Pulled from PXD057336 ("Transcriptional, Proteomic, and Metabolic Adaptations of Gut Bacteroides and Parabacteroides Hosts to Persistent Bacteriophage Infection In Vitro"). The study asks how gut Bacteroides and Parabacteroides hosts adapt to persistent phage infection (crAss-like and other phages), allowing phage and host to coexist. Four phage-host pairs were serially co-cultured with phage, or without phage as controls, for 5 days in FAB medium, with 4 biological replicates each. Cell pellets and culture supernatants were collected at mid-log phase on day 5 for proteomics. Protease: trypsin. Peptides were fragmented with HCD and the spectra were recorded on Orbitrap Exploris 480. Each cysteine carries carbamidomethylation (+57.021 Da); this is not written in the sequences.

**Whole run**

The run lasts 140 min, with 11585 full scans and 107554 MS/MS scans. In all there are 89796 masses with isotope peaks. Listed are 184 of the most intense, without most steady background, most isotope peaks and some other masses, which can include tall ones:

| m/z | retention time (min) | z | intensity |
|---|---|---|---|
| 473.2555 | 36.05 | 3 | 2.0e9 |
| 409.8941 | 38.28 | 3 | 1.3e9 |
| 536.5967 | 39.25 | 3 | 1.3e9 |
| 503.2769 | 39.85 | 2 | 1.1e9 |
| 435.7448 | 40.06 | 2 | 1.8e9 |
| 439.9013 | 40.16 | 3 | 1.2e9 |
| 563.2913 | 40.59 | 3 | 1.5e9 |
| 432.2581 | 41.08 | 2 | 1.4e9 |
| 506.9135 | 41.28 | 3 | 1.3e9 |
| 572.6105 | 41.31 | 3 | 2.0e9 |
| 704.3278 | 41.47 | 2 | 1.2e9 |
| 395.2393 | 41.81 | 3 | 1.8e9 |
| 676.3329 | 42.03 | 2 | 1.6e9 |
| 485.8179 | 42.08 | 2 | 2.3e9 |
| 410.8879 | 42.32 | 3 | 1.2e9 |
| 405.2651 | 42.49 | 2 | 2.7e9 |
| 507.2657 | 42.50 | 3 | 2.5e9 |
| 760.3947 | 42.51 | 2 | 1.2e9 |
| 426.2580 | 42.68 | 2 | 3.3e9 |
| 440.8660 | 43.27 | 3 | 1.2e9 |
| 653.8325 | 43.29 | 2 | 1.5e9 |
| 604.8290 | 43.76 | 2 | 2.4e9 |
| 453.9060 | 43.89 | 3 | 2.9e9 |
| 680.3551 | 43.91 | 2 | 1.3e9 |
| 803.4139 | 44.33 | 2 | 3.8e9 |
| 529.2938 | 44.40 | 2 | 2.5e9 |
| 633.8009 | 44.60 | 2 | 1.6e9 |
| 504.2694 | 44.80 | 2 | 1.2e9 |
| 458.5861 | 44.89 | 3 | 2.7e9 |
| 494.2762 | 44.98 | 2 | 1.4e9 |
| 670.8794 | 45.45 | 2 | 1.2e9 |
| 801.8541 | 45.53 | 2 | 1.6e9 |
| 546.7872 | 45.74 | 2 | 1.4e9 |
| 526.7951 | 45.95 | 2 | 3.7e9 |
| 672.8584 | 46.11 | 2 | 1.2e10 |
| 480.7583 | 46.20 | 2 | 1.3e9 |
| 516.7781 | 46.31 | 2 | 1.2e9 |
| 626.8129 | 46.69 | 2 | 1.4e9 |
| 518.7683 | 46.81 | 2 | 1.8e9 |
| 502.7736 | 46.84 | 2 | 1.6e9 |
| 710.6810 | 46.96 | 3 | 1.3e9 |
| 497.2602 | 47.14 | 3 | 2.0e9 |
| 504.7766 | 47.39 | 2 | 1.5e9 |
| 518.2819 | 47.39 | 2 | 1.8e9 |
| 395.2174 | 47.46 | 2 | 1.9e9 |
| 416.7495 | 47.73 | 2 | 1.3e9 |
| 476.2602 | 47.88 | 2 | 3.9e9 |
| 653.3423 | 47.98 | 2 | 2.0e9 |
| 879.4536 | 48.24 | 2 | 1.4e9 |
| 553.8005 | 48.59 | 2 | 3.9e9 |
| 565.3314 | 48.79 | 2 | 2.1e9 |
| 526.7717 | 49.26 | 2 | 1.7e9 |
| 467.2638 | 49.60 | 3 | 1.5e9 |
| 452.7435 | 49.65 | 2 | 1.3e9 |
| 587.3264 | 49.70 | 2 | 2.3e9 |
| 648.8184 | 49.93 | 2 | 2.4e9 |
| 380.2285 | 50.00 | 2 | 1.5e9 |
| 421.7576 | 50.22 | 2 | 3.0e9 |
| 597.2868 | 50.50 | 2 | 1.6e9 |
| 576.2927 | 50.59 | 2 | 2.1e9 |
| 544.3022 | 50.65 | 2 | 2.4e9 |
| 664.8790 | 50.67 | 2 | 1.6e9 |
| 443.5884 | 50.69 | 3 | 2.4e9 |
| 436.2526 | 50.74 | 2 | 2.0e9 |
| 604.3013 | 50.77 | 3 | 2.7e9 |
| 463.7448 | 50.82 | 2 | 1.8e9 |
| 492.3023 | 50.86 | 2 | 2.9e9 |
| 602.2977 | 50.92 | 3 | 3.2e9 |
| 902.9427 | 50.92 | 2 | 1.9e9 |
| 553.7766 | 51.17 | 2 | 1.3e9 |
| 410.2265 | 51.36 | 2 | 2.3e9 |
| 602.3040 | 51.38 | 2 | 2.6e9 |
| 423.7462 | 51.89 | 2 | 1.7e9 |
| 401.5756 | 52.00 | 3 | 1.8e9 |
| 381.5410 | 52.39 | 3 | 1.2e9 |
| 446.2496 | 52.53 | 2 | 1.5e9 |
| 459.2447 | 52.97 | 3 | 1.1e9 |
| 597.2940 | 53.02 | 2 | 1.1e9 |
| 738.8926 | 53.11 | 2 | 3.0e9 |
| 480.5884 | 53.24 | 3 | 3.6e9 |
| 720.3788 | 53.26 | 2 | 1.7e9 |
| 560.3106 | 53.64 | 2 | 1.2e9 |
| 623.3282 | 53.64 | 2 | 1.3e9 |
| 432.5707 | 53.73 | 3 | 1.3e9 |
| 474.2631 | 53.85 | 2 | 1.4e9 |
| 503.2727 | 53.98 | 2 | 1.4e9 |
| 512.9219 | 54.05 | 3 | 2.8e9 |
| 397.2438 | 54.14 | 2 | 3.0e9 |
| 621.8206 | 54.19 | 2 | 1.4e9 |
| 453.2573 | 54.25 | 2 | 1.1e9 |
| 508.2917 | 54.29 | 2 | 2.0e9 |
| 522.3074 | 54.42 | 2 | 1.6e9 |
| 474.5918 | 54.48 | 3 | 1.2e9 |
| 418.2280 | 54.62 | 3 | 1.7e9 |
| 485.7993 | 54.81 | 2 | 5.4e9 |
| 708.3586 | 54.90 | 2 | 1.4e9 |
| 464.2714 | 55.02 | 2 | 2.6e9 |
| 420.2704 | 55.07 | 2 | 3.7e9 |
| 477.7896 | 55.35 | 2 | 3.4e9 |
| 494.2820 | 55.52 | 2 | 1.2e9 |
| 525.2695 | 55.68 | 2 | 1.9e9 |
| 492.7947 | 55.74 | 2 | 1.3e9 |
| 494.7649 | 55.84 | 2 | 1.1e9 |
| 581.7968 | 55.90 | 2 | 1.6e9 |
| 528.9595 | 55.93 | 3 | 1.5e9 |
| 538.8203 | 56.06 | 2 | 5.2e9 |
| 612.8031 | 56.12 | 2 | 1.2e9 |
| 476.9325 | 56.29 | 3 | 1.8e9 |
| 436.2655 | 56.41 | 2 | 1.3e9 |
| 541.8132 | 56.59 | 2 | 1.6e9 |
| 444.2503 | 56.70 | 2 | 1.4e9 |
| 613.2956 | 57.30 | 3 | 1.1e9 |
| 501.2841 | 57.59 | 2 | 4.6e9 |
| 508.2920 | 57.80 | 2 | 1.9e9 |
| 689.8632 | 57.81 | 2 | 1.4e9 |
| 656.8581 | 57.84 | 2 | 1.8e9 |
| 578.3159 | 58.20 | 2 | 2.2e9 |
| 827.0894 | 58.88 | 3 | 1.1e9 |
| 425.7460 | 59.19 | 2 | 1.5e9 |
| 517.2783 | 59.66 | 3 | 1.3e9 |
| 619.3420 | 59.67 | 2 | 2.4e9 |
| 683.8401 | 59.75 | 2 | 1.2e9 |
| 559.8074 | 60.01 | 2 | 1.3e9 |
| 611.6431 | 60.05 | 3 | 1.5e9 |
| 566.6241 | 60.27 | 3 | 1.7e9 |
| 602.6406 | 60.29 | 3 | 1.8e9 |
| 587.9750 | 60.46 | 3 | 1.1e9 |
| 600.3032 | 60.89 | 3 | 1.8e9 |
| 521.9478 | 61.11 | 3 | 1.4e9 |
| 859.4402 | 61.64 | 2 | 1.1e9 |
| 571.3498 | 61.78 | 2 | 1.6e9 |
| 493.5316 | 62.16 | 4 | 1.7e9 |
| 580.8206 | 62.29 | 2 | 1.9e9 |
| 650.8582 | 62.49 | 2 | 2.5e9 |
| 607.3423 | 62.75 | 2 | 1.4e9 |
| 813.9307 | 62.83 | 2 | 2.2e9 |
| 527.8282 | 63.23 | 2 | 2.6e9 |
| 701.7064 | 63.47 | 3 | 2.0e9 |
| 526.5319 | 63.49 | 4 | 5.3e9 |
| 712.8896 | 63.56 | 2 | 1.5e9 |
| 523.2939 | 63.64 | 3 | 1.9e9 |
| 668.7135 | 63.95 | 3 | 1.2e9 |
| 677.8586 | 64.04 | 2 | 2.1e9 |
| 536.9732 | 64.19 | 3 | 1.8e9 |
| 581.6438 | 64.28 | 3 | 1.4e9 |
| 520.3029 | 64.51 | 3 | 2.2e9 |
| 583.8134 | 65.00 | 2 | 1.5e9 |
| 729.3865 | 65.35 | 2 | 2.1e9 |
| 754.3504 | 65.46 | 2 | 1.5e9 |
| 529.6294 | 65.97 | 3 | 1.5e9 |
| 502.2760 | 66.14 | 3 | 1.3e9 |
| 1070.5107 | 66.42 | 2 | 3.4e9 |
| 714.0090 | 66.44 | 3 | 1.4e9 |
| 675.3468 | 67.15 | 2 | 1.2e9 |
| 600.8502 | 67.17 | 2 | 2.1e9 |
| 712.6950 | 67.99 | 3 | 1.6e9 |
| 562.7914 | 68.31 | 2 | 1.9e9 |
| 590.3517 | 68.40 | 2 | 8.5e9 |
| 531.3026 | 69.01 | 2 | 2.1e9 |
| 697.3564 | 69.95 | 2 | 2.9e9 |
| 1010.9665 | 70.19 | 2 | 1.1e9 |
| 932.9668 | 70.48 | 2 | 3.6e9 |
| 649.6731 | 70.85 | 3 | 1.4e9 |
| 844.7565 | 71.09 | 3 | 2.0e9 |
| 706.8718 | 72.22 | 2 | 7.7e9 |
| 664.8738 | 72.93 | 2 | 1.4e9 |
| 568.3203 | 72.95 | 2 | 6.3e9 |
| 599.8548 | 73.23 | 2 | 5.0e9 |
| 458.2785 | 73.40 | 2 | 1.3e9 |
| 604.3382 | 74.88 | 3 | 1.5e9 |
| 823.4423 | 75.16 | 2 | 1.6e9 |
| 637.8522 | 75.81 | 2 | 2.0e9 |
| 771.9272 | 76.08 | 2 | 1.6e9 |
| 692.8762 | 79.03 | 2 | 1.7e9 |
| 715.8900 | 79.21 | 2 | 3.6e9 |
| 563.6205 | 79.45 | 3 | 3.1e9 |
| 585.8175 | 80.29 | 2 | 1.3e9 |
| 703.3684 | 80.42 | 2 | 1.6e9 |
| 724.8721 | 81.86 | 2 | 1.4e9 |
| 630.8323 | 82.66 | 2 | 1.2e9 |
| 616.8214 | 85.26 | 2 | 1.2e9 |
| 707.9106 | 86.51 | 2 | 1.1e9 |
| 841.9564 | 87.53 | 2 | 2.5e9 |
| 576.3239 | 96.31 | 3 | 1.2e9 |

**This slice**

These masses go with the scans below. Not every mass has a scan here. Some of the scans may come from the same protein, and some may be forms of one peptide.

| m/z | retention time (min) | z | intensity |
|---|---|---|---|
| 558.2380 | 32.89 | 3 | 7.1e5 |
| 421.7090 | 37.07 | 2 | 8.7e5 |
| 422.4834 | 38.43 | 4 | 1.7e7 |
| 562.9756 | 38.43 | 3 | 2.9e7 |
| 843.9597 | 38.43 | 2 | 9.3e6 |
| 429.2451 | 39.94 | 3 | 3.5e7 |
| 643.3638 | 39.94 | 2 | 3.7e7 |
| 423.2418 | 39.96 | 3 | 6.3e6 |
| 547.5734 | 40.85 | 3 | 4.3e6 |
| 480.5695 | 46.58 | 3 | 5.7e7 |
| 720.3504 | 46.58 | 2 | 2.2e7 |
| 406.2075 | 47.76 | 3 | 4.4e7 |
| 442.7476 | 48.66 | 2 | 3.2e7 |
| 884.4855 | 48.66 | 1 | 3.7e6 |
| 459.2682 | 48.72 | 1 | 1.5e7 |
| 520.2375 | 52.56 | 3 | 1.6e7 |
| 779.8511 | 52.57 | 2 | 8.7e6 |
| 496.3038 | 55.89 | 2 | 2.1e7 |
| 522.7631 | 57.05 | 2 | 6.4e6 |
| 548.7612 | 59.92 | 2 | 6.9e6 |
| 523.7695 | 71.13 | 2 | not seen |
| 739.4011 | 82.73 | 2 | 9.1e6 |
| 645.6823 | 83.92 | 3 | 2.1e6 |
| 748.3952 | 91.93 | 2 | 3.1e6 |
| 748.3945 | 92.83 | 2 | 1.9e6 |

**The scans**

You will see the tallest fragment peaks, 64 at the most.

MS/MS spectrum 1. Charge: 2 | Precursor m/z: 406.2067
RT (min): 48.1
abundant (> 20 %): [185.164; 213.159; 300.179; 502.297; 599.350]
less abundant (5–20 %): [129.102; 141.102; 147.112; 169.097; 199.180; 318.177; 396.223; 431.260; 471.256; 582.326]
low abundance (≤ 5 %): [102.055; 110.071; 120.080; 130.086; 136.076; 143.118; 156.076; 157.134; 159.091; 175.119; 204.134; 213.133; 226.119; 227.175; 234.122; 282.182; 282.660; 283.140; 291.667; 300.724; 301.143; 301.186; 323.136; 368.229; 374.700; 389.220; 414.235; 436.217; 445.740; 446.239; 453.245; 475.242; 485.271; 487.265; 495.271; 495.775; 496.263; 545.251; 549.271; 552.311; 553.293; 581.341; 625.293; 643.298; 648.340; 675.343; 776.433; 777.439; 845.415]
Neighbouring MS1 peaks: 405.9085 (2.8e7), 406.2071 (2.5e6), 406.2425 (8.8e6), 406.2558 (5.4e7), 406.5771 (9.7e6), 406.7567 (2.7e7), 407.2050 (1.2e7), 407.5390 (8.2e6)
Proposed sequence: HDLQNGK
Confidence in the match: 0.55
Other contenders: another sequence or form - 0.45
From: Peptidase (BT_1261, Q8A8A6, Bacteroides thetaiotaomicron), if the peptide is right
Annotated peaks: 110.07 [immonium H]; 129.10 [y1-H2O]; 130.09 [y1-NH3]; 147.11 [y1]; 204.13 [y2]; 318.18 [y3]; 446.24 [y4]

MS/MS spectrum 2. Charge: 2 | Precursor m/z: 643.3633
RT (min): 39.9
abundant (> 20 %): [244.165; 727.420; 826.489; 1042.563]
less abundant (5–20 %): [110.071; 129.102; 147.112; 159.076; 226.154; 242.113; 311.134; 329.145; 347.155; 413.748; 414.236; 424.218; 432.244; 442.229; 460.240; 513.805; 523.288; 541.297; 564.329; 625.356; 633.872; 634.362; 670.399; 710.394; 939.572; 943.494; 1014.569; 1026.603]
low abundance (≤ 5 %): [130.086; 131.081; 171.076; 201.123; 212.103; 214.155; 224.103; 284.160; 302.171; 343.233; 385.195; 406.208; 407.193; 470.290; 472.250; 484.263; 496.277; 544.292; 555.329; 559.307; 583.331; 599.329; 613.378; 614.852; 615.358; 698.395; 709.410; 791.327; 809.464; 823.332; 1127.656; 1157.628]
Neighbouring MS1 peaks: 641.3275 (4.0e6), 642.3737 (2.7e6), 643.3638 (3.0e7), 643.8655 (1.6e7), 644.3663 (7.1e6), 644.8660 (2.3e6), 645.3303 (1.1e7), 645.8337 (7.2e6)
Proposed sequence: GTTSLVGGNRVPK
Confidence in the match: 0.99
Other contenders: nothing close
From: Corrinoid adenosyltransferase (DWX27_17050, A0A3E4IQC7, Bacteroides intestinalis)
Annotated peaks: 129.10 [y1-H2O]; 130.09 [y1-NH3]; 131.08 [a2]; 147.11 [y1]; 159.08 [b2]; 201.12 [internal SL]; 226.15 [y2-H2O]; 242.11 [b3-H2O]; 244.17 [y2]; 284.16 [internal TSL-H2O]; 302.17 [internal TSL]; 329.15 [b4-H2O]; 343.23 [y3]; 347.16 [b4]; 385.20 [internal GGNR]; 413.75 [y8^2]; 432.24 [a5]; 442.23 [b5-H2O]; 460.24 [b5]; 470.29 [y9^2]; 472.25 [b10^2]; 513.81 [y10^2]; 541.30 [b6-H2O]; 555.33 [y11-H2O^2]; 559.31 [b6]; 564.33 [y11^2]; 613.38 [y5]; 614.85 [y12^2]; 615.36 [y12^2+i]; 634.36 [precursor-H2O^2]; 670.40 [y6]; 710.39 [y7-NH3]; 727.42 [y7]; 809.46 [y8-NH3]; 826.49 [y8]; 939.57 [y9]; 943.49 [b10]; 1014.57 [a11]; 1026.60 [y10]; 1042.56 [b11]; 1127.66 [y11]

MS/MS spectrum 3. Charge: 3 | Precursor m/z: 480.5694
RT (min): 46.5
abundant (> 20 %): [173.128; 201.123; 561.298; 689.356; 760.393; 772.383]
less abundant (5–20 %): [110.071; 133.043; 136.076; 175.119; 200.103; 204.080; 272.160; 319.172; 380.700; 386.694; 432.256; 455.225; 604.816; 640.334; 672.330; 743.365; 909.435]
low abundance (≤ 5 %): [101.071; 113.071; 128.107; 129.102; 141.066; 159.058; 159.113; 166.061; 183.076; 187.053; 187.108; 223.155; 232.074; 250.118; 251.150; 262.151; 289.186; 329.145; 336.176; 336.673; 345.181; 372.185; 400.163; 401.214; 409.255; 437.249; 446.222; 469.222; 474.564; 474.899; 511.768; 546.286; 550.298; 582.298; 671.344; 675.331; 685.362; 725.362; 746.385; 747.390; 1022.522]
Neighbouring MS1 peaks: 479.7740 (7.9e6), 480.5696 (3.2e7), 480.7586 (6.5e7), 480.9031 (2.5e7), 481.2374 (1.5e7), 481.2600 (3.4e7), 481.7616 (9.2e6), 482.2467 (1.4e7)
Proposed sequence: CASVIHPEEIER
Confidence in the match: 0.99
Other contenders: nothing close
From: Corrinoid adenosyltransferase (DWX27_17050, A0A3E4IQC7, Bacteroides intestinalis)
Annotated peaks: 110.07 [immonium H]; 133.04 [a1]; 175.12 [y1]; 204.08 [a2]; 232.07 [b2]; 386.69 [y6^2]; 400.16 [b4-H2O]; 437.25 [internal SVIH]; 446.22 [y7-H2O^2]; 455.23 [y7^2]; 474.56 [precursor-H2O^3]; 474.90 [precursor-H2O^3+i]; 511.77 [y8^2]; 546.29 [y4]; 561.30 [y9^2]; 604.82 [y10^2]; 640.33 [y11^2]; 675.33 [y5]; 772.38 [y6]; 909.44 [y7]; 1022.52 [y8]
Likely interfering peptide: SIAQELGSR, 2+, precursor 480.76. Ions: 201.12 [b2]; 262.15 [y2]; 272.16 [b3]; 319.17 [y3]; 432.26 [y4]; 689.36 [y6]; 760.39 [y7]

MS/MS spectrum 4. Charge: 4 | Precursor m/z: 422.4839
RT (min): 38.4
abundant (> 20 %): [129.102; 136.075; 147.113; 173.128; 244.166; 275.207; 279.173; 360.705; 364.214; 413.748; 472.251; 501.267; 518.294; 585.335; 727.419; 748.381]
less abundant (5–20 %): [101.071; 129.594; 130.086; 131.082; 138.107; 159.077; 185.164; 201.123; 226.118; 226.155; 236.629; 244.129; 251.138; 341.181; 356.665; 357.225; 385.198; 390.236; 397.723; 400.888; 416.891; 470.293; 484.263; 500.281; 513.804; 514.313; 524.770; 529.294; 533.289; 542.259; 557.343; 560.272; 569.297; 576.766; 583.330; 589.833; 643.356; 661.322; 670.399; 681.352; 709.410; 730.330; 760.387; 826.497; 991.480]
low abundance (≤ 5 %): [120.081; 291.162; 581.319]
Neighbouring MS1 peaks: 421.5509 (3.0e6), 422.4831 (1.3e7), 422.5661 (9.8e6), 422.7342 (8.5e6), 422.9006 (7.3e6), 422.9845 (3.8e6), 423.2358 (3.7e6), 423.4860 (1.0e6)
Relative to scan 2, the neutral mass is about 401.19 Da heavier. The peaks in common include that scan's y1, y2, y6, y7, y8, y8^2, y9^2 and y10^2. Shifted by that mass: scan 2's b2 to 560.27 (b6 here).
Proposed sequence: TGDKGTTSLVGGNRVPK
Confidence in the match: 0.99
Other contenders: nothing close
From: Corrinoid adenosyltransferase (DWX27_17050, A0A3E4IQC7, Bacteroides intestinalis)
Annotated peaks: 129.10 [y1-H2O]; 130.09 [y1-NH3]; 131.08 [a2]; 147.11 [y1]; 159.08 [b2]; 226.16 [y2-H2O]; 244.17 [y2]; 364.21 [y7^2]; 385.20 [internal GGNR]; 413.75 [y8^2]; 470.29 [y9^2]; 513.80 [y10^2]; 529.29 [y16^3]; 542.26 [b6-H2O]; 560.27 [b6]; 643.36 [y13^2]; 661.32 [b7]; 670.40 [y6]; 727.42 [y7]; 730.33 [b8-H2O]; 826.50 [y8]

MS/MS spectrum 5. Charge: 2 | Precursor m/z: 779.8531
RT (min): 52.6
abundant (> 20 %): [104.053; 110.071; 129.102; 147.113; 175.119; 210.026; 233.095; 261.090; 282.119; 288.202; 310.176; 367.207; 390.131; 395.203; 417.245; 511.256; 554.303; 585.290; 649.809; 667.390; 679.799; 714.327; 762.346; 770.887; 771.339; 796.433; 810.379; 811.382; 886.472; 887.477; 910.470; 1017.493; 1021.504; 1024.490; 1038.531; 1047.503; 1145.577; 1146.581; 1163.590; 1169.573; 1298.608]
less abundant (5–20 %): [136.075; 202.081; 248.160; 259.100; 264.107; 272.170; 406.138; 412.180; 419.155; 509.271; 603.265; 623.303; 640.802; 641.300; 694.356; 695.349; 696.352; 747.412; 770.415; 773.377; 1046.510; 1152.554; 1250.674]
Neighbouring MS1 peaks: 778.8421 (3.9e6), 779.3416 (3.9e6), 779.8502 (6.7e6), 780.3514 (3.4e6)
Proposed sequence: MEEMQNELHELR
Confidence in the match: 0.99
Other contenders: nothing close
From: MerR family transcriptional regulator (DWX27_14195, A0A3E4IDQ3, Bacteroides intestinalis)
Annotated peaks: 104.05 [immonium M]; 110.07 [immonium H]; 175.12 [y1]; 233.10 [a2]; 261.09 [b2]; 288.20 [y2]; 390.13 [b3]; 417.25 [y3]; 511.26 [y8-NH3^2]; 554.30 [y4]; 585.29 [y9^2]; 640.80 [y10-H2O^2]; 641.30 [y10-NH3^2]; 649.81 [y10^2]; 667.39 [y5]; 714.33 [y11^2]; 771.34 [precursor-NH3^2]; 796.43 [y6]; 910.47 [y7]; 1021.50 [y8-NH3]; 1038.53 [y8]; 1152.55 [y9-NH3]; 1169.57 [y9]; 1298.61 [y10]
Likely interfering peptide: SGNM[Oxidation]QNVDWAQYK, 2+, precursor 778.84. Ions: 147.11 [y1]; 310.18 [y2]; 406.14 [b4]; 509.27 [y4]; 695.35 [y5]; 810.38 [y6]

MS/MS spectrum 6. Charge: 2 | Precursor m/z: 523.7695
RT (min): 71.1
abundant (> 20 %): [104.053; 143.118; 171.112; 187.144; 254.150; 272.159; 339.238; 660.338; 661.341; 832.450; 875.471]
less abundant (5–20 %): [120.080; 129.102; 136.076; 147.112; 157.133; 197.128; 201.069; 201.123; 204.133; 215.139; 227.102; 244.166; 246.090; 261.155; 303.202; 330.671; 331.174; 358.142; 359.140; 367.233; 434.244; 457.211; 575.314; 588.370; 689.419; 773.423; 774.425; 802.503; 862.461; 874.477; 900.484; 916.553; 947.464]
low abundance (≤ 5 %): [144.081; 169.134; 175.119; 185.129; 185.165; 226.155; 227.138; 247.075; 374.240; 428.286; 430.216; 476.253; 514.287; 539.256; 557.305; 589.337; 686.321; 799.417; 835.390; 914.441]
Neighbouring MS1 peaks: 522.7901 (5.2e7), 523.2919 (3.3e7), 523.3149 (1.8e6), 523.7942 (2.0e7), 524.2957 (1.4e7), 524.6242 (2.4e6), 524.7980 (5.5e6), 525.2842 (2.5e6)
Proposed sequence: VGDWITMPK
Confidence in the match: 0.90
Other contenders: nothing close
From: Mechanosensing system component YbdG (DWW10_19105, A0A412XXX8, Bacteroides intestinalis)
Annotated peaks: 104.05 [immonium M]; 129.10 [a2]; 147.11 [y1]; 226.16 [y2-H2O]; 227.14 [y2-NH3]; 244.17 [y2]; 476.25 [y4]; 589.34 [y5]; 947.46 [y8]
Likely interfering peptide: GLTLPEMVGK, 2+, precursor 522.79. Ions: 171.11 [b2]; 204.13 [y2]; 272.16 [b3]; 303.20 [y3]; 434.24 [y4]; 660.34 [y6]; 773.42 [y7]

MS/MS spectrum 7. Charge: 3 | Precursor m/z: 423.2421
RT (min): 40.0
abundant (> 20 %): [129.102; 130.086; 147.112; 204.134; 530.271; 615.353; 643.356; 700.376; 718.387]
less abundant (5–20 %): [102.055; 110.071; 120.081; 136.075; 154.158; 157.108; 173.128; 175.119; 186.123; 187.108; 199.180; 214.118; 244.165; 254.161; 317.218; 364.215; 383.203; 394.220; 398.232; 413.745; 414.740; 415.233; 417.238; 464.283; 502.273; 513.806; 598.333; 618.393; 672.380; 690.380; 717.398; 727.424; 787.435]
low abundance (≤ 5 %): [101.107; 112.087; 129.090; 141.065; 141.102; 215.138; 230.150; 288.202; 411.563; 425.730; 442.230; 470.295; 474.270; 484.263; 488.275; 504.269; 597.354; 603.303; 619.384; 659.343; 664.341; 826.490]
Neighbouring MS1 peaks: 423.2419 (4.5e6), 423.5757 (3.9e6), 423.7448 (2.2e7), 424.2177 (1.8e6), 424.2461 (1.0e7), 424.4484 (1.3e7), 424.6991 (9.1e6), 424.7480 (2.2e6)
Proposed sequence: GT[Dehydrated]TSLVGGNRVPK
Confidence in the match: 0.45
Other contenders: GTT[Dehydrated]SLVGGNRVPK - 0.40; another sequence or form - 0.15
Too few site-determining ions to place the modification firmly.
From: Corrinoid adenosyltransferase (DWX27_17050, A0A3E4IQC7, Bacteroides intestinalis)
Annotated peaks under the best match: 101.11 [immonium K]; 112.09 [immonium R-NH3]; 129.10 [y1-H2O]; 130.09 [y1-NH3]; 141.07 [b2]; 147.11 [y1]; 214.12 [a3]; 244.17 [y2]; 364.22 [y7^2]; 413.75 [y8^2]; 417.24 [precursor-H2O^3]; 442.23 [b5]; 470.30 [y9^2]; 504.27 [b11-NH3^2]; 513.81 [y10^2]; 727.42 [y7]; 826.49 [y8]

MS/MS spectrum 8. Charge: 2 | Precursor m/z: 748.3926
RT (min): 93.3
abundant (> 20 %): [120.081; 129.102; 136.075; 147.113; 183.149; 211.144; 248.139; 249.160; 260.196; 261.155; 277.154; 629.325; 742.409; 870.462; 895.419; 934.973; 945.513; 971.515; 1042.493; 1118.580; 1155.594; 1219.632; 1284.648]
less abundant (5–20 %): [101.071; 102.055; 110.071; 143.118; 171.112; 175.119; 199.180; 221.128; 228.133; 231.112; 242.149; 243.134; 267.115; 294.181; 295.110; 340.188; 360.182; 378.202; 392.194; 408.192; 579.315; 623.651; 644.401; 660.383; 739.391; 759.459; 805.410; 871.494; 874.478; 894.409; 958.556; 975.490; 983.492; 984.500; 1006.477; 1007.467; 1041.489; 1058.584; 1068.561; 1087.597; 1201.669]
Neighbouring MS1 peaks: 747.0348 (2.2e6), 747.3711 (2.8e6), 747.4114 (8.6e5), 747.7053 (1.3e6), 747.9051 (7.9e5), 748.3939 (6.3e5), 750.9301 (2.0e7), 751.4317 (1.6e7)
Proposed sequence: YLTFTQLPEVER
Confidence in the match: 0.50
Other contenders: YLTFTQLPDIER - 0.35
The fragments do not clearly separate these candidates.
Annotated peaks under the best match: 101.07 [immonium Q]; 102.06 [immonium E]; 120.08 [immonium F]; 136.08 [immonium Y]; 175.12 [y1]; 249.16 [a2]; 277.15 [b2]; 340.19 [internal LPE]; 378.20 [b3]; 629.33 [y5]; 739.39 [precursor-H2O^2]; 742.41 [y6]; 870.46 [y7]; 971.52 [y8]; 1118.58 [y9]; 1219.63 [y10]

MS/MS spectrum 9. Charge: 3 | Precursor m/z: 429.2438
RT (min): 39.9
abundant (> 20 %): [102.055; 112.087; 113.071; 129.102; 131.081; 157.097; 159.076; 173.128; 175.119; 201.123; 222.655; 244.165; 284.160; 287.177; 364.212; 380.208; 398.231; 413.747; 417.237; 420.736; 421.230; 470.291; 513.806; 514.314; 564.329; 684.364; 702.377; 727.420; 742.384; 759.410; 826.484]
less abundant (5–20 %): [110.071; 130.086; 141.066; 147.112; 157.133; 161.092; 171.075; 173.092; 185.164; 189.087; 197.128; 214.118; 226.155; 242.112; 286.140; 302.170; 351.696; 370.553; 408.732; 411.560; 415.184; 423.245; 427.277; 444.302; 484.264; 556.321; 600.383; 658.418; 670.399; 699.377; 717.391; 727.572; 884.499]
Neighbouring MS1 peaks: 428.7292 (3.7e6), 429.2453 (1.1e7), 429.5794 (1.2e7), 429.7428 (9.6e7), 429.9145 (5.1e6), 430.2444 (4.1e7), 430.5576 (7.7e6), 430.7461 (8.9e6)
Same neutral mass as scan 2, in a different charge state and at about the same time. Shared peaks include that scan's y2, y6, y7, y8, y8^2, y9^2, y10^2 and y11^2.
Proposed sequence: GTTSLVGGNRVPK
Confidence in the match: 0.99
Other contenders: nothing close
From: Corrinoid adenosyltransferase (DWX27_17050, A0A3E4IQC7, Bacteroides intestinalis)
Annotated peaks: 112.09 [immonium R-NH3]; 129.10 [y1-H2O]; 130.09 [y1-NH3]; 131.08 [a2]; 141.07 [b2-H2O]; 147.11 [y1]; 159.08 [b2]; 214.12 [internal VGG]; 226.16 [y2-H2O]; 242.11 [b3-H2O]; 244.17 [y2]; 284.16 [internal TSL-H2O]; 302.17 [internal TSL]; 364.21 [y7^2]; 413.75 [y8^2]; 423.25 [precursor-H2O^3]; 470.29 [y9^2]; 513.81 [y10^2]; 564.33 [y11^2]; 670.40 [y6]; 727.42 [y7]; 826.48 [y8]

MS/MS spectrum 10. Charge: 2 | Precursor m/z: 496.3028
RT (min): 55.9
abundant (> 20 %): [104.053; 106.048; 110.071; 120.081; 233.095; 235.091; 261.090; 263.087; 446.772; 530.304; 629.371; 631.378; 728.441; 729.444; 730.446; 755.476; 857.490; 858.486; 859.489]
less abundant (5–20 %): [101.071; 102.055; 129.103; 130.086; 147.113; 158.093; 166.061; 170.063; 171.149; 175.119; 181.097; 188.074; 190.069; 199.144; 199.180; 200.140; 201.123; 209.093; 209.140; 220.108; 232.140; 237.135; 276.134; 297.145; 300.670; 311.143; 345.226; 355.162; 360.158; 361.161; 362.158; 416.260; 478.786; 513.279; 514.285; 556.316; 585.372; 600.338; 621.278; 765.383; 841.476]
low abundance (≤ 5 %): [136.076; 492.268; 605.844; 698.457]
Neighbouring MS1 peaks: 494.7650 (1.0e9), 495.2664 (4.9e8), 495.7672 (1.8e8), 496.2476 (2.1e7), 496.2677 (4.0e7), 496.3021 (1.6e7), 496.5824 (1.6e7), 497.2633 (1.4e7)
Proposed sequence: VHGLSLPLR
Confidence in the match: 0.85
Other contenders: another sequence or form - 0.15
From: Calcium-binding protein P (DWZ32_14740, A0AB37M9U3, Bacteroides intestinalis)
Annotated peaks: 110.07 [immonium H]; 158.09 [y1-NH3]; 175.12 [y1]; 209.14 [a2]; 237.14 [b2]; 446.77 [y8^2]; 585.37 [y5]; 698.46 [y6]; 755.48 [y7]
Likely interfering peptide: MEVVNALGR, 2+, precursor 494.76. Ions: 232.14 [y2]; 261.09 [b2]; 345.23 [y3]; 360.16 [b3]; 416.26 [y4]; 530.30 [y5]; 629.37 [y6]; 728.44 [y7]; 857.49 [y8]

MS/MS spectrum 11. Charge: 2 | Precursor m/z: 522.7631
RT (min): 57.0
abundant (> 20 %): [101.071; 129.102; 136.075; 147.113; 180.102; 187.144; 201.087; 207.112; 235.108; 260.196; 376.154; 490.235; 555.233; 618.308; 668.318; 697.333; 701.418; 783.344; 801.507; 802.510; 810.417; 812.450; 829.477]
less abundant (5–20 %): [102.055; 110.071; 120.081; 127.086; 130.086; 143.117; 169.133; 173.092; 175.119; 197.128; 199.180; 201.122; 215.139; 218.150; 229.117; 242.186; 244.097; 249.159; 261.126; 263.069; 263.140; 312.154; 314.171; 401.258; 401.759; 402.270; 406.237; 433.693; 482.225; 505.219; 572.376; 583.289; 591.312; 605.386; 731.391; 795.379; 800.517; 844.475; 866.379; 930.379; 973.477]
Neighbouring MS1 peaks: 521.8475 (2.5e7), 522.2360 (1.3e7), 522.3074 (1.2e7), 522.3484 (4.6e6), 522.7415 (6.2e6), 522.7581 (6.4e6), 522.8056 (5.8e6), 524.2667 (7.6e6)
Proposed sequence: AYLNCYLK
Confidence in the match: 0.99
Other contenders: nothing close
From: Mechanosensing system component YbdG (DWW10_19105, A0A412XXX8, Bacteroides intestinalis)
Annotated peaks: 129.10 [y1-H2O]; 130.09 [y1-NH3]; 136.08 [immonium Y]; 147.11 [y1]; 207.11 [a2]; 235.11 [b2]; 242.19 [y2-H2O]; 260.20 [y2]; 406.24 [y3-NH3]; 583.29 [y4]; 697.33 [y5]; 810.42 [y6]; 973.48 [y7]
Likely interfering peptide: LM[Oxidation]DIGCYR, 2+, precursor 522.23. Ions: 175.12 [y1]; 261.13 [b2]; 376.15 [b3]; 555.23 [y4]; 668.32 [y5]; 783.34 [y6]; 930.38 [y7]

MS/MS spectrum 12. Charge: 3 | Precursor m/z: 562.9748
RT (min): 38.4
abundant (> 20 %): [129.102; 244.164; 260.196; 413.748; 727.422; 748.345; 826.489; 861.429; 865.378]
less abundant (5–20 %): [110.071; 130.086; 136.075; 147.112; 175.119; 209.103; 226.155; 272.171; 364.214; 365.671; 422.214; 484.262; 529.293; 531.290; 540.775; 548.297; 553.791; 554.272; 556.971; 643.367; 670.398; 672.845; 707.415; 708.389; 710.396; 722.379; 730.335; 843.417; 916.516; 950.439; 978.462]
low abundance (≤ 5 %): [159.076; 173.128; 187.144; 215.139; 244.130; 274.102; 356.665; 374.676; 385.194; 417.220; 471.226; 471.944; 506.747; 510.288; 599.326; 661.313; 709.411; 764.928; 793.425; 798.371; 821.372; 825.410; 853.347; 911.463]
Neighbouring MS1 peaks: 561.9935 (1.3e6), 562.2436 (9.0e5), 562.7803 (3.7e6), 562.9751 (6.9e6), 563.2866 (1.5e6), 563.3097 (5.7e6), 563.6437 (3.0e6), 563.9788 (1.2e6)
The same neutral mass as scan 4, at another charge and at about the same time. The peaks in common include that scan's y2, y6, y7, y7^2, y8, y8^2, y13^2 and y16^3.
Proposed sequence: TGDKGTTSLVGGNRVPK
Confidence in the match: 0.99
Other contenders: nothing close
From: Corrinoid adenosyltransferase (DWX27_17050, A0A3E4IQC7, Bacteroides intestinalis)
Annotated peaks: 129.10 [y1-H2O]; 130.09 [y1-NH3]; 147.11 [y1]; 159.08 [b2]; 226.16 [y2-H2O]; 244.13 [internal DK]; 244.16 [y2]; 274.10 [b3]; 364.21 [y7^2]; 365.67 [b8-H2O^2]; 374.68 [b8^2]; 385.19 [internal GGNR]; 413.75 [y8^2]; 422.21 [b9-H2O^2]; 471.94 [y14^3]; 510.29 [y15^3]; 529.29 [y16^3]; 556.97 [precursor-H2O^3]; 643.37 [y13^2]; 661.31 [b7]; 670.40 [y6]; 672.85 [b14^2]; 707.42 [y14^2]; 710.40 [y7-NH3]; 722.38 [b15^2]; 727.42 [y7]; 730.34 [b8-H2O]; 748.35 [b8]; 764.93 [y15^2]; 793.43 [y16^2]; 826.49 [y8]; 843.42 [b9-H2O]; 861.43 [b9]

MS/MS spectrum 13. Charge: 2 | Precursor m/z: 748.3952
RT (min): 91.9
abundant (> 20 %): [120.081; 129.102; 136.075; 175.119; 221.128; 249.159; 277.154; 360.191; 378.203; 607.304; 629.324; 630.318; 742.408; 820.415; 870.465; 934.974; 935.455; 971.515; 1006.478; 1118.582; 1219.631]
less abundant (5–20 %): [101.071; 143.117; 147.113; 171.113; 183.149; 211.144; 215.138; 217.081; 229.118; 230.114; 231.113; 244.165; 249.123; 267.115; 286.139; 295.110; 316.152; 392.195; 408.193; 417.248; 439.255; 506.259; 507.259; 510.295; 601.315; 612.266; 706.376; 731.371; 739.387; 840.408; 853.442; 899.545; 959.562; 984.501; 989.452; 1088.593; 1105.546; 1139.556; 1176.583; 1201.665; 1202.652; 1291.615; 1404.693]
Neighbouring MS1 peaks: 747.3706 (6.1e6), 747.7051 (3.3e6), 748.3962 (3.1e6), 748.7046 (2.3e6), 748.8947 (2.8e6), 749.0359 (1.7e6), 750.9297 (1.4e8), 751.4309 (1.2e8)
Proposed sequence: YLTFTQLPEVER
Confidence in the match: 0.55
Other contenders: YLTFTQLPDIER - 0.35
The fragments do not clearly separate these candidates.
Annotated peaks under the best match: 101.07 [immonium Q]; 120.08 [immonium F]; 136.08 [immonium Y]; 175.12 [y1]; 183.15 [internal LP-CO]; 211.14 [internal LP]; 215.14 [internal LT]; 221.13 [internal TF-CO]; 229.12 [internal EV]; 230.11 [internal TQ]; 231.11 [internal TF-H2O]; 249.12 [internal TF]; 249.16 [a2]; 277.15 [b2]; 360.19 [b3-H2O]; 378.20 [b3]; 439.26 [internal LPEV]; 507.26 [b4-H2O]; 601.32 [y10-H2O^2]; 629.32 [y5]; 739.39 [precursor-H2O^2]; 742.41 [y6]; 853.44 [y7-NH3]; 870.47 [y7]; 971.52 [y8]; 1118.58 [y9]; 1219.63 [y10]

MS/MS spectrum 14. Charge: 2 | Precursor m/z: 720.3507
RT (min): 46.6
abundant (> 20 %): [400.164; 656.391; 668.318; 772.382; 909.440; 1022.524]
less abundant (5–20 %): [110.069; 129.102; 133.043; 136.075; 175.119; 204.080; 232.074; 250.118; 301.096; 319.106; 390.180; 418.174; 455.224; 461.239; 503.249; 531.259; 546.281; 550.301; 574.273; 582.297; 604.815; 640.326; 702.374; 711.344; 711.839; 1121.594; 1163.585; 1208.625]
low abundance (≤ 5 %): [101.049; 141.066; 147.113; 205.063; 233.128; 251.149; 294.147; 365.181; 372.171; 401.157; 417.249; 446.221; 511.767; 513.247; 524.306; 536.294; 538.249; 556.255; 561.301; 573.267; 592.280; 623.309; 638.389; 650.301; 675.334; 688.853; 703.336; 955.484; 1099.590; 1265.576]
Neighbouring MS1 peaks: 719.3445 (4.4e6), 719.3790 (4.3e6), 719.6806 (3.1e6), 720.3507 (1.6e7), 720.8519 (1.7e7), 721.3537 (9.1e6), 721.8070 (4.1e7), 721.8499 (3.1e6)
The same neutral mass as scan 3, at another charge and at about the same time. Shared peaks include that scan's y5, y6, y7, y7^2, y8, y8^2, y9^2 and y10^2.
Proposed sequence: CASVIHPEEIER
Confidence in the match: 0.99
Other contenders: nothing close
From: Corrinoid adenosyltransferase (DWX27_17050, A0A3E4IQC7, Bacteroides intestinalis)
Annotated peaks: 110.07 [immonium H]; 133.04 [a1]; 175.12 [y1]; 204.08 [a2]; 232.07 [b2]; 251.15 [internal IH]; 301.10 [b3-H2O]; 319.11 [b3]; 390.18 [a4]; 400.16 [b4-H2O]; 417.25 [y3]; 418.17 [b4]; 446.22 [y7-H2O^2]; 455.22 [y7^2]; 503.25 [y8-NH3^2]; 511.77 [y8^2]; 513.25 [b5-H2O]; 531.26 [b5]; 561.30 [y9^2]; 604.82 [y10^2]; 640.33 [a6]; 650.30 [b6-H2O]; 668.32 [b6]; 675.33 [y5]; 711.34 [precursor-H2O^2]; 711.84 [precursor-NH3^2]; 772.38 [y6]; 909.44 [y7]; 1022.52 [y8]; 1121.59 [y9]; 1208.63 [y10]; 1265.58 [b11]

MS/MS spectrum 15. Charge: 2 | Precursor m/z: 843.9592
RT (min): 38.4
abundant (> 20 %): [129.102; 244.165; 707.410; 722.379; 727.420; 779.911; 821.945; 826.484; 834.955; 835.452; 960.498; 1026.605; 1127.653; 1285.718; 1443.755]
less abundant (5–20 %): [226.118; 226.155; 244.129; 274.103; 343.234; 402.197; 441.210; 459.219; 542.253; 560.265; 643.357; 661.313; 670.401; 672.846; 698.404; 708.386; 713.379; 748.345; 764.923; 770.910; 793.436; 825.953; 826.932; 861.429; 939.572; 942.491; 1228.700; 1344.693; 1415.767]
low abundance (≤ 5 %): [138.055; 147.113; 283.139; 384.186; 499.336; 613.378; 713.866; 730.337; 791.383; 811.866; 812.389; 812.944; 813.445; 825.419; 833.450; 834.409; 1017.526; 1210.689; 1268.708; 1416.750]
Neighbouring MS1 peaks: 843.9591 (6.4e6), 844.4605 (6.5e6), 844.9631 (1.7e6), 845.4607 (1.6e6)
The same neutral mass as scan 12, in a different charge state and at about the same time. Recurring here: that scan's y1, y2, y6, y7, y8, y14^2, y15^2 and y16^2.
Proposed sequence: TGDKGTTSLVGGNRVPK
Confidence in the match: 0.99
Other contenders: nothing close
From: Corrinoid adenosyltransferase (DWX27_17050, A0A3E4IQC7, Bacteroides intestinalis)
Annotated peaks: 129.10 [y1-H2O]; 147.11 [y1]; 226.16 [y2-H2O]; 244.13 [internal DK]; 244.17 [y2]; 274.10 [b3]; 343.23 [y3]; 384.19 [b4-H2O]; 402.20 [b4]; 441.21 [b5-H2O]; 459.22 [b5]; 499.34 [y4]; 542.25 [b6-H2O]; 560.27 [b6]; 613.38 [y5]; 661.31 [b7]; 670.40 [y6]; 672.85 [b14^2]; 698.40 [y14-H2O^2]; 707.41 [y14^2]; 713.38 [b15-H2O^2]; 713.87 [b15-NH3^2]; 722.38 [b15^2]; 727.42 [y7]; 730.34 [b8-H2O]; 748.35 [b8]; 764.92 [y15^2]; 770.91 [b16^2]; 793.44 [y16^2]; 826.48 [y8]; 834.96 [precursor-H2O^2]; 835.45 [precursor-NH3^2]; 861.43 [b9]; 939.57 [y9]; 942.49 [b10-H2O]; 960.50 [b10]; 1017.53 [b11]; 1026.61 [y10]; 1127.65 [y11]; 1210.69 [y12-H2O]; 1228.70 [y12]; 1285.72 [y13]; 1344.69 [b14]; 1415.77 [a15]; 1443.76 [b15]

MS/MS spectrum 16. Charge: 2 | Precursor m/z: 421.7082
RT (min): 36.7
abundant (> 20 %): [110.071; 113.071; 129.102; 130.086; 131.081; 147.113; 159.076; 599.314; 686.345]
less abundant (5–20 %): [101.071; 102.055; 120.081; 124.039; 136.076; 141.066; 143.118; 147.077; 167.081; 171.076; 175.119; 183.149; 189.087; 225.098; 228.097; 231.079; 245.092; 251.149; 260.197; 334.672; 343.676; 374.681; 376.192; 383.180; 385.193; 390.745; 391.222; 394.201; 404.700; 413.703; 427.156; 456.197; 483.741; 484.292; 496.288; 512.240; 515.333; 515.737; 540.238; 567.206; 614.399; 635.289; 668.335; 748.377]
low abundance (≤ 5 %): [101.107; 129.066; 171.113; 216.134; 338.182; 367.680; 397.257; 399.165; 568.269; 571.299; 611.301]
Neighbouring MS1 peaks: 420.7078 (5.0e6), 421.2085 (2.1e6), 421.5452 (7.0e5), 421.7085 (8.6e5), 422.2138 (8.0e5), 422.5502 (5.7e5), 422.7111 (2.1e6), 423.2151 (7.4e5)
Proposed sequence: TVHDSQR
Confidence in the match: 0.55
Other contenders: GTYEMLK selected as M+1 - 0.05; another sequence or form - 0.40
The fragments do not clearly separate these candidates.
From: histidine kinase (DW027_18620, A0A3E4NLF4, Bacteroides xylanisolvens), if the peptide is right
Annotated peaks under the best match: 101.07 [immonium Q]; 110.07 [immonium H]; 175.12 [y1]; 338.18 [b3]; 540.24 [b5]

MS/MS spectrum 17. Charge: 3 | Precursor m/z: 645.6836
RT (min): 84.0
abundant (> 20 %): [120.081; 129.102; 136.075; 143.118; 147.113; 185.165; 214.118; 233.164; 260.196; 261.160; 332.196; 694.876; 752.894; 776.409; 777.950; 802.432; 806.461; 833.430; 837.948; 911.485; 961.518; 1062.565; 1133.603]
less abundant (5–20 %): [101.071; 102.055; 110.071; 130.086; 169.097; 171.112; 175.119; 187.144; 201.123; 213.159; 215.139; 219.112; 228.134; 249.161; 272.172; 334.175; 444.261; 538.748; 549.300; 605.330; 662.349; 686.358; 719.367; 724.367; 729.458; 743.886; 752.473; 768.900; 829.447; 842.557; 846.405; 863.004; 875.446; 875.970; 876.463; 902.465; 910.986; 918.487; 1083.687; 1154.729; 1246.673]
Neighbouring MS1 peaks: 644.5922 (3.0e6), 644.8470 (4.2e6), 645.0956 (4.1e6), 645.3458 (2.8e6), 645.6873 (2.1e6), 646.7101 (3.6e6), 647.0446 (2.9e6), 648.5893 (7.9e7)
Proposed sequence: LFAVGSNLATDLEKTDLK
Confidence in the match: 0.99
Other contenders: nothing close
From: Corrinoid adenosyltransferase (DWX27_17050, A0A3E4IQC7, Bacteroides intestinalis)
Annotated peaks: 102.06 [immonium E]; 120.08 [immonium F]; 129.10 [y1-H2O]; 130.09 [y1-NH3]; 143.12 [internal AV-CO]; 147.11 [y1]; 171.11 [internal AV]; 219.11 [internal FA]; 228.13 [internal NL]; 233.16 [a2]; 260.20 [y2]; 261.16 [b2]; 332.20 [b3]; 743.89 [y14-H2O^2]; 752.89 [y14^2]; 837.95 [y16^2]; 911.49 [y17^2]; 961.52 [y8]; 1062.57 [y9]; 1133.60 [y10]

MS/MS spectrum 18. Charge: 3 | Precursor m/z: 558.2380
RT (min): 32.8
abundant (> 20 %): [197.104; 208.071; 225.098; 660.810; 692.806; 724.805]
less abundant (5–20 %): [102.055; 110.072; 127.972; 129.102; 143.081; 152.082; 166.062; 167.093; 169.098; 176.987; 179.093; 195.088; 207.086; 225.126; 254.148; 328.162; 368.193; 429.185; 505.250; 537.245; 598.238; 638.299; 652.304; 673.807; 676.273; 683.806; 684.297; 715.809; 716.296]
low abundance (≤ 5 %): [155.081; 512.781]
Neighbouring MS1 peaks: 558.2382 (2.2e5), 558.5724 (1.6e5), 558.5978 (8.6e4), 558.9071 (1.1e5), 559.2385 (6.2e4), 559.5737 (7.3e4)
Proposed sequence: SHPGVNHDM[Oxidation]TCM[Oxidation]VR
Confidence in the match: 0.60
Other contenders: another sequence or form - 0.40
From: Mechanosensing system component YbdG (DWW10_19105, A0A412XXX8, Bacteroides intestinalis), if the peptide is right
Annotated peaks: 110.07 [immonium H]; 155.08 [internal PG]; 197.10 [a2]; 207.09 [b2-H2O]; 225.10 [b2]; 254.15 [internal PGV]; 368.19 [internal PGVN]; 505.25 [internal PGVNH]; 598.24 [y9^2]; 676.27 [y11^2]; 692.81 [y12-CH4SO^2]; 715.81 [y12-H2O^2]; 716.30 [y12-NH3^2]; 724.81 [y12^2]

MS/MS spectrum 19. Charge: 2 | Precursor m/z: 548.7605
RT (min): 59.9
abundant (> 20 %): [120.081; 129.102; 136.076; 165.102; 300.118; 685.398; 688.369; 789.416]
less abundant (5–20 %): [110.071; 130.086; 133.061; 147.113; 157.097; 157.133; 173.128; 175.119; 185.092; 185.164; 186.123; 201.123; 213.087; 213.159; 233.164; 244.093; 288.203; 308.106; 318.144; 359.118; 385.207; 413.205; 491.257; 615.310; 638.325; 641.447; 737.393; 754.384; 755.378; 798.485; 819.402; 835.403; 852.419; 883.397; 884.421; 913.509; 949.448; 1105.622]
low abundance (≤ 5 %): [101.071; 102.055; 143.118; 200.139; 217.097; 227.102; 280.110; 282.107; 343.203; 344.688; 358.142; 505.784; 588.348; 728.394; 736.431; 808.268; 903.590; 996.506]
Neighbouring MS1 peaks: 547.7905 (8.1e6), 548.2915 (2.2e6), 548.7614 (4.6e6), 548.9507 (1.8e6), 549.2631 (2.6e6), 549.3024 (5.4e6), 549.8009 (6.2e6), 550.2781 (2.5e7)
Proposed sequence: FCTPEMLAK
Confidence in the match: 0.99
Other contenders: nothing close
From: Mechanosensing system component YbdG (DWW10_19105, A0A412XXX8, Bacteroides intestinalis)
Annotated peaks: 102.06 [immonium E]; 120.08 [immonium F]; 129.10 [y1-H2O]; 130.09 [y1-NH3]; 147.11 [y1]; 200.14 [y2-H2O]; 201.12 [y2-NH3]; 280.11 [a2]; 308.11 [b2]; 344.69 [y6^2]; 358.14 [internal PEM]; 688.37 [y6]; 789.42 [y7]; 949.45 [y8]

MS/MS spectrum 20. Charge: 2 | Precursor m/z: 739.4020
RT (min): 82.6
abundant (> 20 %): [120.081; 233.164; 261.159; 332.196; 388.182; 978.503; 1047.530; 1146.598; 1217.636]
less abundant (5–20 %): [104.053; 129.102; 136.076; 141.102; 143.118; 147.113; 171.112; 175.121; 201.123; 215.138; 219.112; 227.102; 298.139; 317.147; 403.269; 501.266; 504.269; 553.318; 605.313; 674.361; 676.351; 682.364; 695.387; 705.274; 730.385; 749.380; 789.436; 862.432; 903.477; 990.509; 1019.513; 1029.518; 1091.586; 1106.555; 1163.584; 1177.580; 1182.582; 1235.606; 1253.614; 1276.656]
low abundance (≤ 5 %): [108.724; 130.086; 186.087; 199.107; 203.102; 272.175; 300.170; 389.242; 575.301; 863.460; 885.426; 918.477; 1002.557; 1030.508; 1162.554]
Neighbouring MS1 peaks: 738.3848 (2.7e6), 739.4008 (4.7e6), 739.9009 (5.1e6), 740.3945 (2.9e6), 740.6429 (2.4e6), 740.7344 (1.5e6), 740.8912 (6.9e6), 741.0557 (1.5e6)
Compared with scan 17, this peptide measures about 457.24 Da lighter. The peaks in common include scan 17's b2, b3 and y1. Moved by the same mass: scan 17's y8 to 504.27 (y4 here), y9 to 605.31 (y5 here), y10 to 676.35 (y6 here).
Proposed sequence: LFAVGSNLATDLEK
Confidence in the match: 0.99
Other contenders: nothing close
From: Corrinoid adenosyltransferase (DWX27_17050, A0A3E4IQC7, Bacteroides intestinalis)
Annotated peaks: 120.08 [immonium F]; 129.10 [y1-H2O]; 130.09 [y1-NH3]; 143.12 [internal AV-CO]; 147.11 [y1]; 171.11 [internal AV]; 219.11 [internal FA]; 233.16 [a2]; 261.16 [b2]; 332.20 [b3]; 389.24 [y3]; 504.27 [y4]; 605.31 [y5]; 676.35 [y6]; 730.39 [precursor-H2O^2]; 789.44 [y7]; 903.48 [y8]; 990.51 [y9]; 1029.52 [y10-H2O]; 1030.51 [y10-NH3]; 1047.53 [y10]; 1146.60 [y11]; 1217.64 [y12]
Likely interfering peptide: TTNALPGEFPYLR, 2+, precursor 739.89. Ions: 175.12 [y1]; 203.10 [b2]; 317.15 [b3]; 388.18 [b4]; 501.27 [b5]; 695.39 [y5]; 978.50 [y8]; 1091.59 [y9]

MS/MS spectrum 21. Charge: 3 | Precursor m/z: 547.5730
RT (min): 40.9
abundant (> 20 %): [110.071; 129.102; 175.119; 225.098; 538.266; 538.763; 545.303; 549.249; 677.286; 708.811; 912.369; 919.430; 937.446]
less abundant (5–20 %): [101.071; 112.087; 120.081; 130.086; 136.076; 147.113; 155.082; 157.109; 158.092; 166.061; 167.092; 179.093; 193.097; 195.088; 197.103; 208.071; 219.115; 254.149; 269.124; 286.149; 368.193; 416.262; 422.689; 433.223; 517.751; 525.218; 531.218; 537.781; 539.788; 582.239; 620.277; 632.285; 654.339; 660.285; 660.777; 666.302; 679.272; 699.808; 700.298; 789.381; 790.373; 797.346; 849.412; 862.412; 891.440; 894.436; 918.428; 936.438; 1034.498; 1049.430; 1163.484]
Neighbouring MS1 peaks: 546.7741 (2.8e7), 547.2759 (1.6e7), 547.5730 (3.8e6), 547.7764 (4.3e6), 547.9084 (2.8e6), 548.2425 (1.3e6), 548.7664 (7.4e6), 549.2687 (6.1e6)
Proposed sequence: SHPGVNHDMTCMVR
Confidence in the match: 0.99
Other contenders: nothing close
From: Mechanosensing system component YbdG (DWW10_19105, A0A412XXX8, Bacteroides intestinalis)
Annotated peaks: 110.07 [immonium H]; 112.09 [immonium R-NH3]; 157.11 [y1-H2O]; 158.09 [y1-NH3]; 175.12 [y1]; 197.10 [a2]; 225.10 [b2]; 254.15 [internal PGV]; 368.19 [internal PGVN]; 422.69 [b8^2]; 525.22 [y8^2]; 582.24 [y9^2]; 620.28 [internal PGVNHD]; 660.29 [y11^2]; 666.30 [y5]; 699.81 [y12-H2O^2]; 700.30 [y12-NH3^2]; 708.81 [y12^2]; 797.35 [y6]; 912.37 [y7]; 1049.43 [y8]
Likely interfering peptide: RFEDELQR, 2+, precursor 546.77. Ions: 416.26 [y3]; 545.30 [y4]; 677.29 [b5]; 790.37 [b6]; 918.43 [b7]; 936.44 [y7]

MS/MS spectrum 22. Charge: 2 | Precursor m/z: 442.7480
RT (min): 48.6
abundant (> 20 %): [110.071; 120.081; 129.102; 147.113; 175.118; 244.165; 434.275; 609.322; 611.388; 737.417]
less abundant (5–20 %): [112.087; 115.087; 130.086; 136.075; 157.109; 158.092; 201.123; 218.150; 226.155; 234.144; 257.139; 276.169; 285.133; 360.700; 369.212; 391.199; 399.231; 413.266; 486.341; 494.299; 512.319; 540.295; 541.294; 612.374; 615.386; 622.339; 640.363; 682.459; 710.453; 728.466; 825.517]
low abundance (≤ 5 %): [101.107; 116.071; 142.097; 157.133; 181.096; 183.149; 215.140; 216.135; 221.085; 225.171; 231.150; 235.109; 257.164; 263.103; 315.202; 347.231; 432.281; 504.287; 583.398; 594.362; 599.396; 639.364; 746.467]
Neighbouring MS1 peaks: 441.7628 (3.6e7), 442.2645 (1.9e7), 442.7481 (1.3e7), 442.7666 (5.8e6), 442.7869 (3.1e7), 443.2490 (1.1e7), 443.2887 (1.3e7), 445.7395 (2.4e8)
Proposed sequence: FKDFLSK
Confidence in the match: 0.90
Other contenders: nothing close
Annotated peaks: 101.11 [immonium K]; 120.08 [immonium F]; 129.10 [y1-H2O]; 130.09 [y1-NH3]; 147.11 [y1]; 216.14 [y2-H2O]; 234.14 [y2]; 276.17 [b2]; 347.23 [y3]; 360.70 [y6-NH3^2]; 369.21 [y6^2]; 391.20 [b3]; 494.30 [y4]; 609.32 [y5]; 737.42 [y6]

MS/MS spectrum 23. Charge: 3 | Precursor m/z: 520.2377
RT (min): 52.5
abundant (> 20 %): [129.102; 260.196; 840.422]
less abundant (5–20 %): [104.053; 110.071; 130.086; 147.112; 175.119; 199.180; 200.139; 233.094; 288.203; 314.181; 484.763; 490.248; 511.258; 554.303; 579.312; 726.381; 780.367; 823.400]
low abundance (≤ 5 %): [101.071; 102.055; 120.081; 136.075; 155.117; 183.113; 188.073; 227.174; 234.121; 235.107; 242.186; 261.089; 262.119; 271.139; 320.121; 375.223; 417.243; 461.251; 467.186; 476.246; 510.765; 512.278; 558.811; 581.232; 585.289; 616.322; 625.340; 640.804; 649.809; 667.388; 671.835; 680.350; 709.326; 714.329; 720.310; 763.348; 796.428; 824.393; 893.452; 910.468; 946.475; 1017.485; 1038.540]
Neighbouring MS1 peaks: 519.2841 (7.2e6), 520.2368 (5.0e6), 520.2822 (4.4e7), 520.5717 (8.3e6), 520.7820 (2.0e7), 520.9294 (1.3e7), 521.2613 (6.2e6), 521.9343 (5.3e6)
Same neutral mass as scan 5, at another charge and at about the same time. The peaks in common include that scan's y4, y5, y6, y7, y8, y9^2, y10^2 and y11^2.
Proposed sequence: MEEMQNELHELR
Confidence in the match: 0.99
Other contenders: nothing close
From: MerR family transcriptional regulator (DWX27_14195, A0A3E4IDQ3, Bacteroides intestinalis)
Annotated peaks: 101.07 [immonium Q]; 102.06 [immonium E]; 104.05 [immonium M]; 110.07 [immonium H]; 175.12 [y1]; 233.09 [a2]; 261.09 [b2]; 288.20 [y2]; 417.24 [y3]; 510.77 [y8-H2O^2]; 511.26 [y8-NH3^2]; 554.30 [y4]; 585.29 [y9^2]; 640.80 [y10-H2O^2]; 649.81 [y10^2]; 667.39 [y5]; 714.33 [y11^2]; 796.43 [y6]; 893.45 [y7-NH3]; 910.47 [y7]; 1038.54 [y8]
Likely interfering peptide: AKNFGFDLK, 2+, precursor 520.28. Ions: 147.11 [y1]; 200.14 [b2]; 260.20 [y2]; 314.18 [b3]; 375.22 [y3]; 461.25 [b4]; 579.31 [y5]; 726.38 [y6]; 780.37 [b7]; 840.42 [y7]

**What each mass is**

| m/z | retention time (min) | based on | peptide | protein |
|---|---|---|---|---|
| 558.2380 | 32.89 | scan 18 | SHPGVNHDM[Oxidation]TCM[Oxidation]VR (uncertain) | Mechanosensing system component YbdG (A0A412XXX8), if the peptide is right |
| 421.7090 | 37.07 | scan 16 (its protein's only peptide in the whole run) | TVHDSQR (uncertain) | histidine kinase (A0A3E4NLF4), if the peptide is right (rests on one peptide) |
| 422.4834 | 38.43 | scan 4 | TGDKGTTSLVGGNRVPK | Corrinoid adenosyltransferase (A0A3E4IQC7) |
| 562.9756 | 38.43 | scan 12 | TGDKGTTSLVGGNRVPK | Corrinoid adenosyltransferase (A0A3E4IQC7) |
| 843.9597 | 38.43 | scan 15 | TGDKGTTSLVGGNRVPK | Corrinoid adenosyltransferase (A0A3E4IQC7) |
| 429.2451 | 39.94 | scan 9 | GTTSLVGGNRVPK | Corrinoid adenosyltransferase (A0A3E4IQC7) |
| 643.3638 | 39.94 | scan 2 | GTTSLVGGNRVPK | Corrinoid adenosyltransferase (A0A3E4IQC7) |
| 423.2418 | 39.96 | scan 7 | GT[Dehydrated]TSLVGGNRVPK (site uncertain) | Corrinoid adenosyltransferase (A0A3E4IQC7) |
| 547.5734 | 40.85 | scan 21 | SHPGVNHDMTCMVR | Mechanosensing system component YbdG (A0A412XXX8) |
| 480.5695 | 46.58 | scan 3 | CASVIHPEEIER | Corrinoid adenosyltransferase (A0A3E4IQC7) |
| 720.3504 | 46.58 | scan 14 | CASVIHPEEIER | Corrinoid adenosyltransferase (A0A3E4IQC7) |
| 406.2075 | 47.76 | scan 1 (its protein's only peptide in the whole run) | HDLQNGK (uncertain) | Peptidase (Q8A8A6), if the peptide is right (rests on one peptide) |
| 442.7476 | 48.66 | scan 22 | FKDFLSK | - |
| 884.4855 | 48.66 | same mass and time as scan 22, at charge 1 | FKDFLSK | - |
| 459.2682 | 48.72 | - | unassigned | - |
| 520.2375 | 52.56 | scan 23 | MEEMQNELHELR | MerR family transcriptional regulator (A0A3E4IDQ3) |
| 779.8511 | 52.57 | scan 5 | MEEMQNELHELR | MerR family transcriptional regulator (A0A3E4IDQ3) |
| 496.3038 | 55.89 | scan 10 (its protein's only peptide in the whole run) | VHGLSLPLR | Calcium-binding protein P (A0AB37M9U3) (rests on one peptide) |
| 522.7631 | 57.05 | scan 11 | AYLNCYLK | Mechanosensing system component YbdG (A0A412XXX8) |
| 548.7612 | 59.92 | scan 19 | FCTPEMLAK | Mechanosensing system component YbdG (A0A412XXX8) |
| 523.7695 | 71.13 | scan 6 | VGDWITMPK | Mechanosensing system component YbdG (A0A412XXX8) |
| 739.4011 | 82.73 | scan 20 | LFAVGSNLATDLEK | Corrinoid adenosyltransferase (A0A3E4IQC7) |
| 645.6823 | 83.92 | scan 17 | LFAVGSNLATDLEKTDLK | Corrinoid adenosyltransferase (A0A3E4IQC7) |
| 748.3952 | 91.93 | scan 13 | YLTFTQLPEVER (uncertain) | - |
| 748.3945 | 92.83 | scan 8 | YLTFTQLPEVER (uncertain) | - |

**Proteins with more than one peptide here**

- Scans 2, 3, 4, 7, 9, 12, 14, 15, 17 and 20: 5 peptides of Corrinoid adenosyltransferase (DWX27_17050, A0A3E4IQC7, Bacteroides intestinalis). These scans cover residues 7-23 and 64-93 of its 184 residues.
- Scans 6, 11, 19 and 21: 4 peptides of Mechanosensing system component YbdG (DWW10_19105, A0A412XXX8, Bacteroides intestinalis). These scans cover residues 209-217, 281-289 and 335-356 of its 417 residues. Scan 18 may belong here too.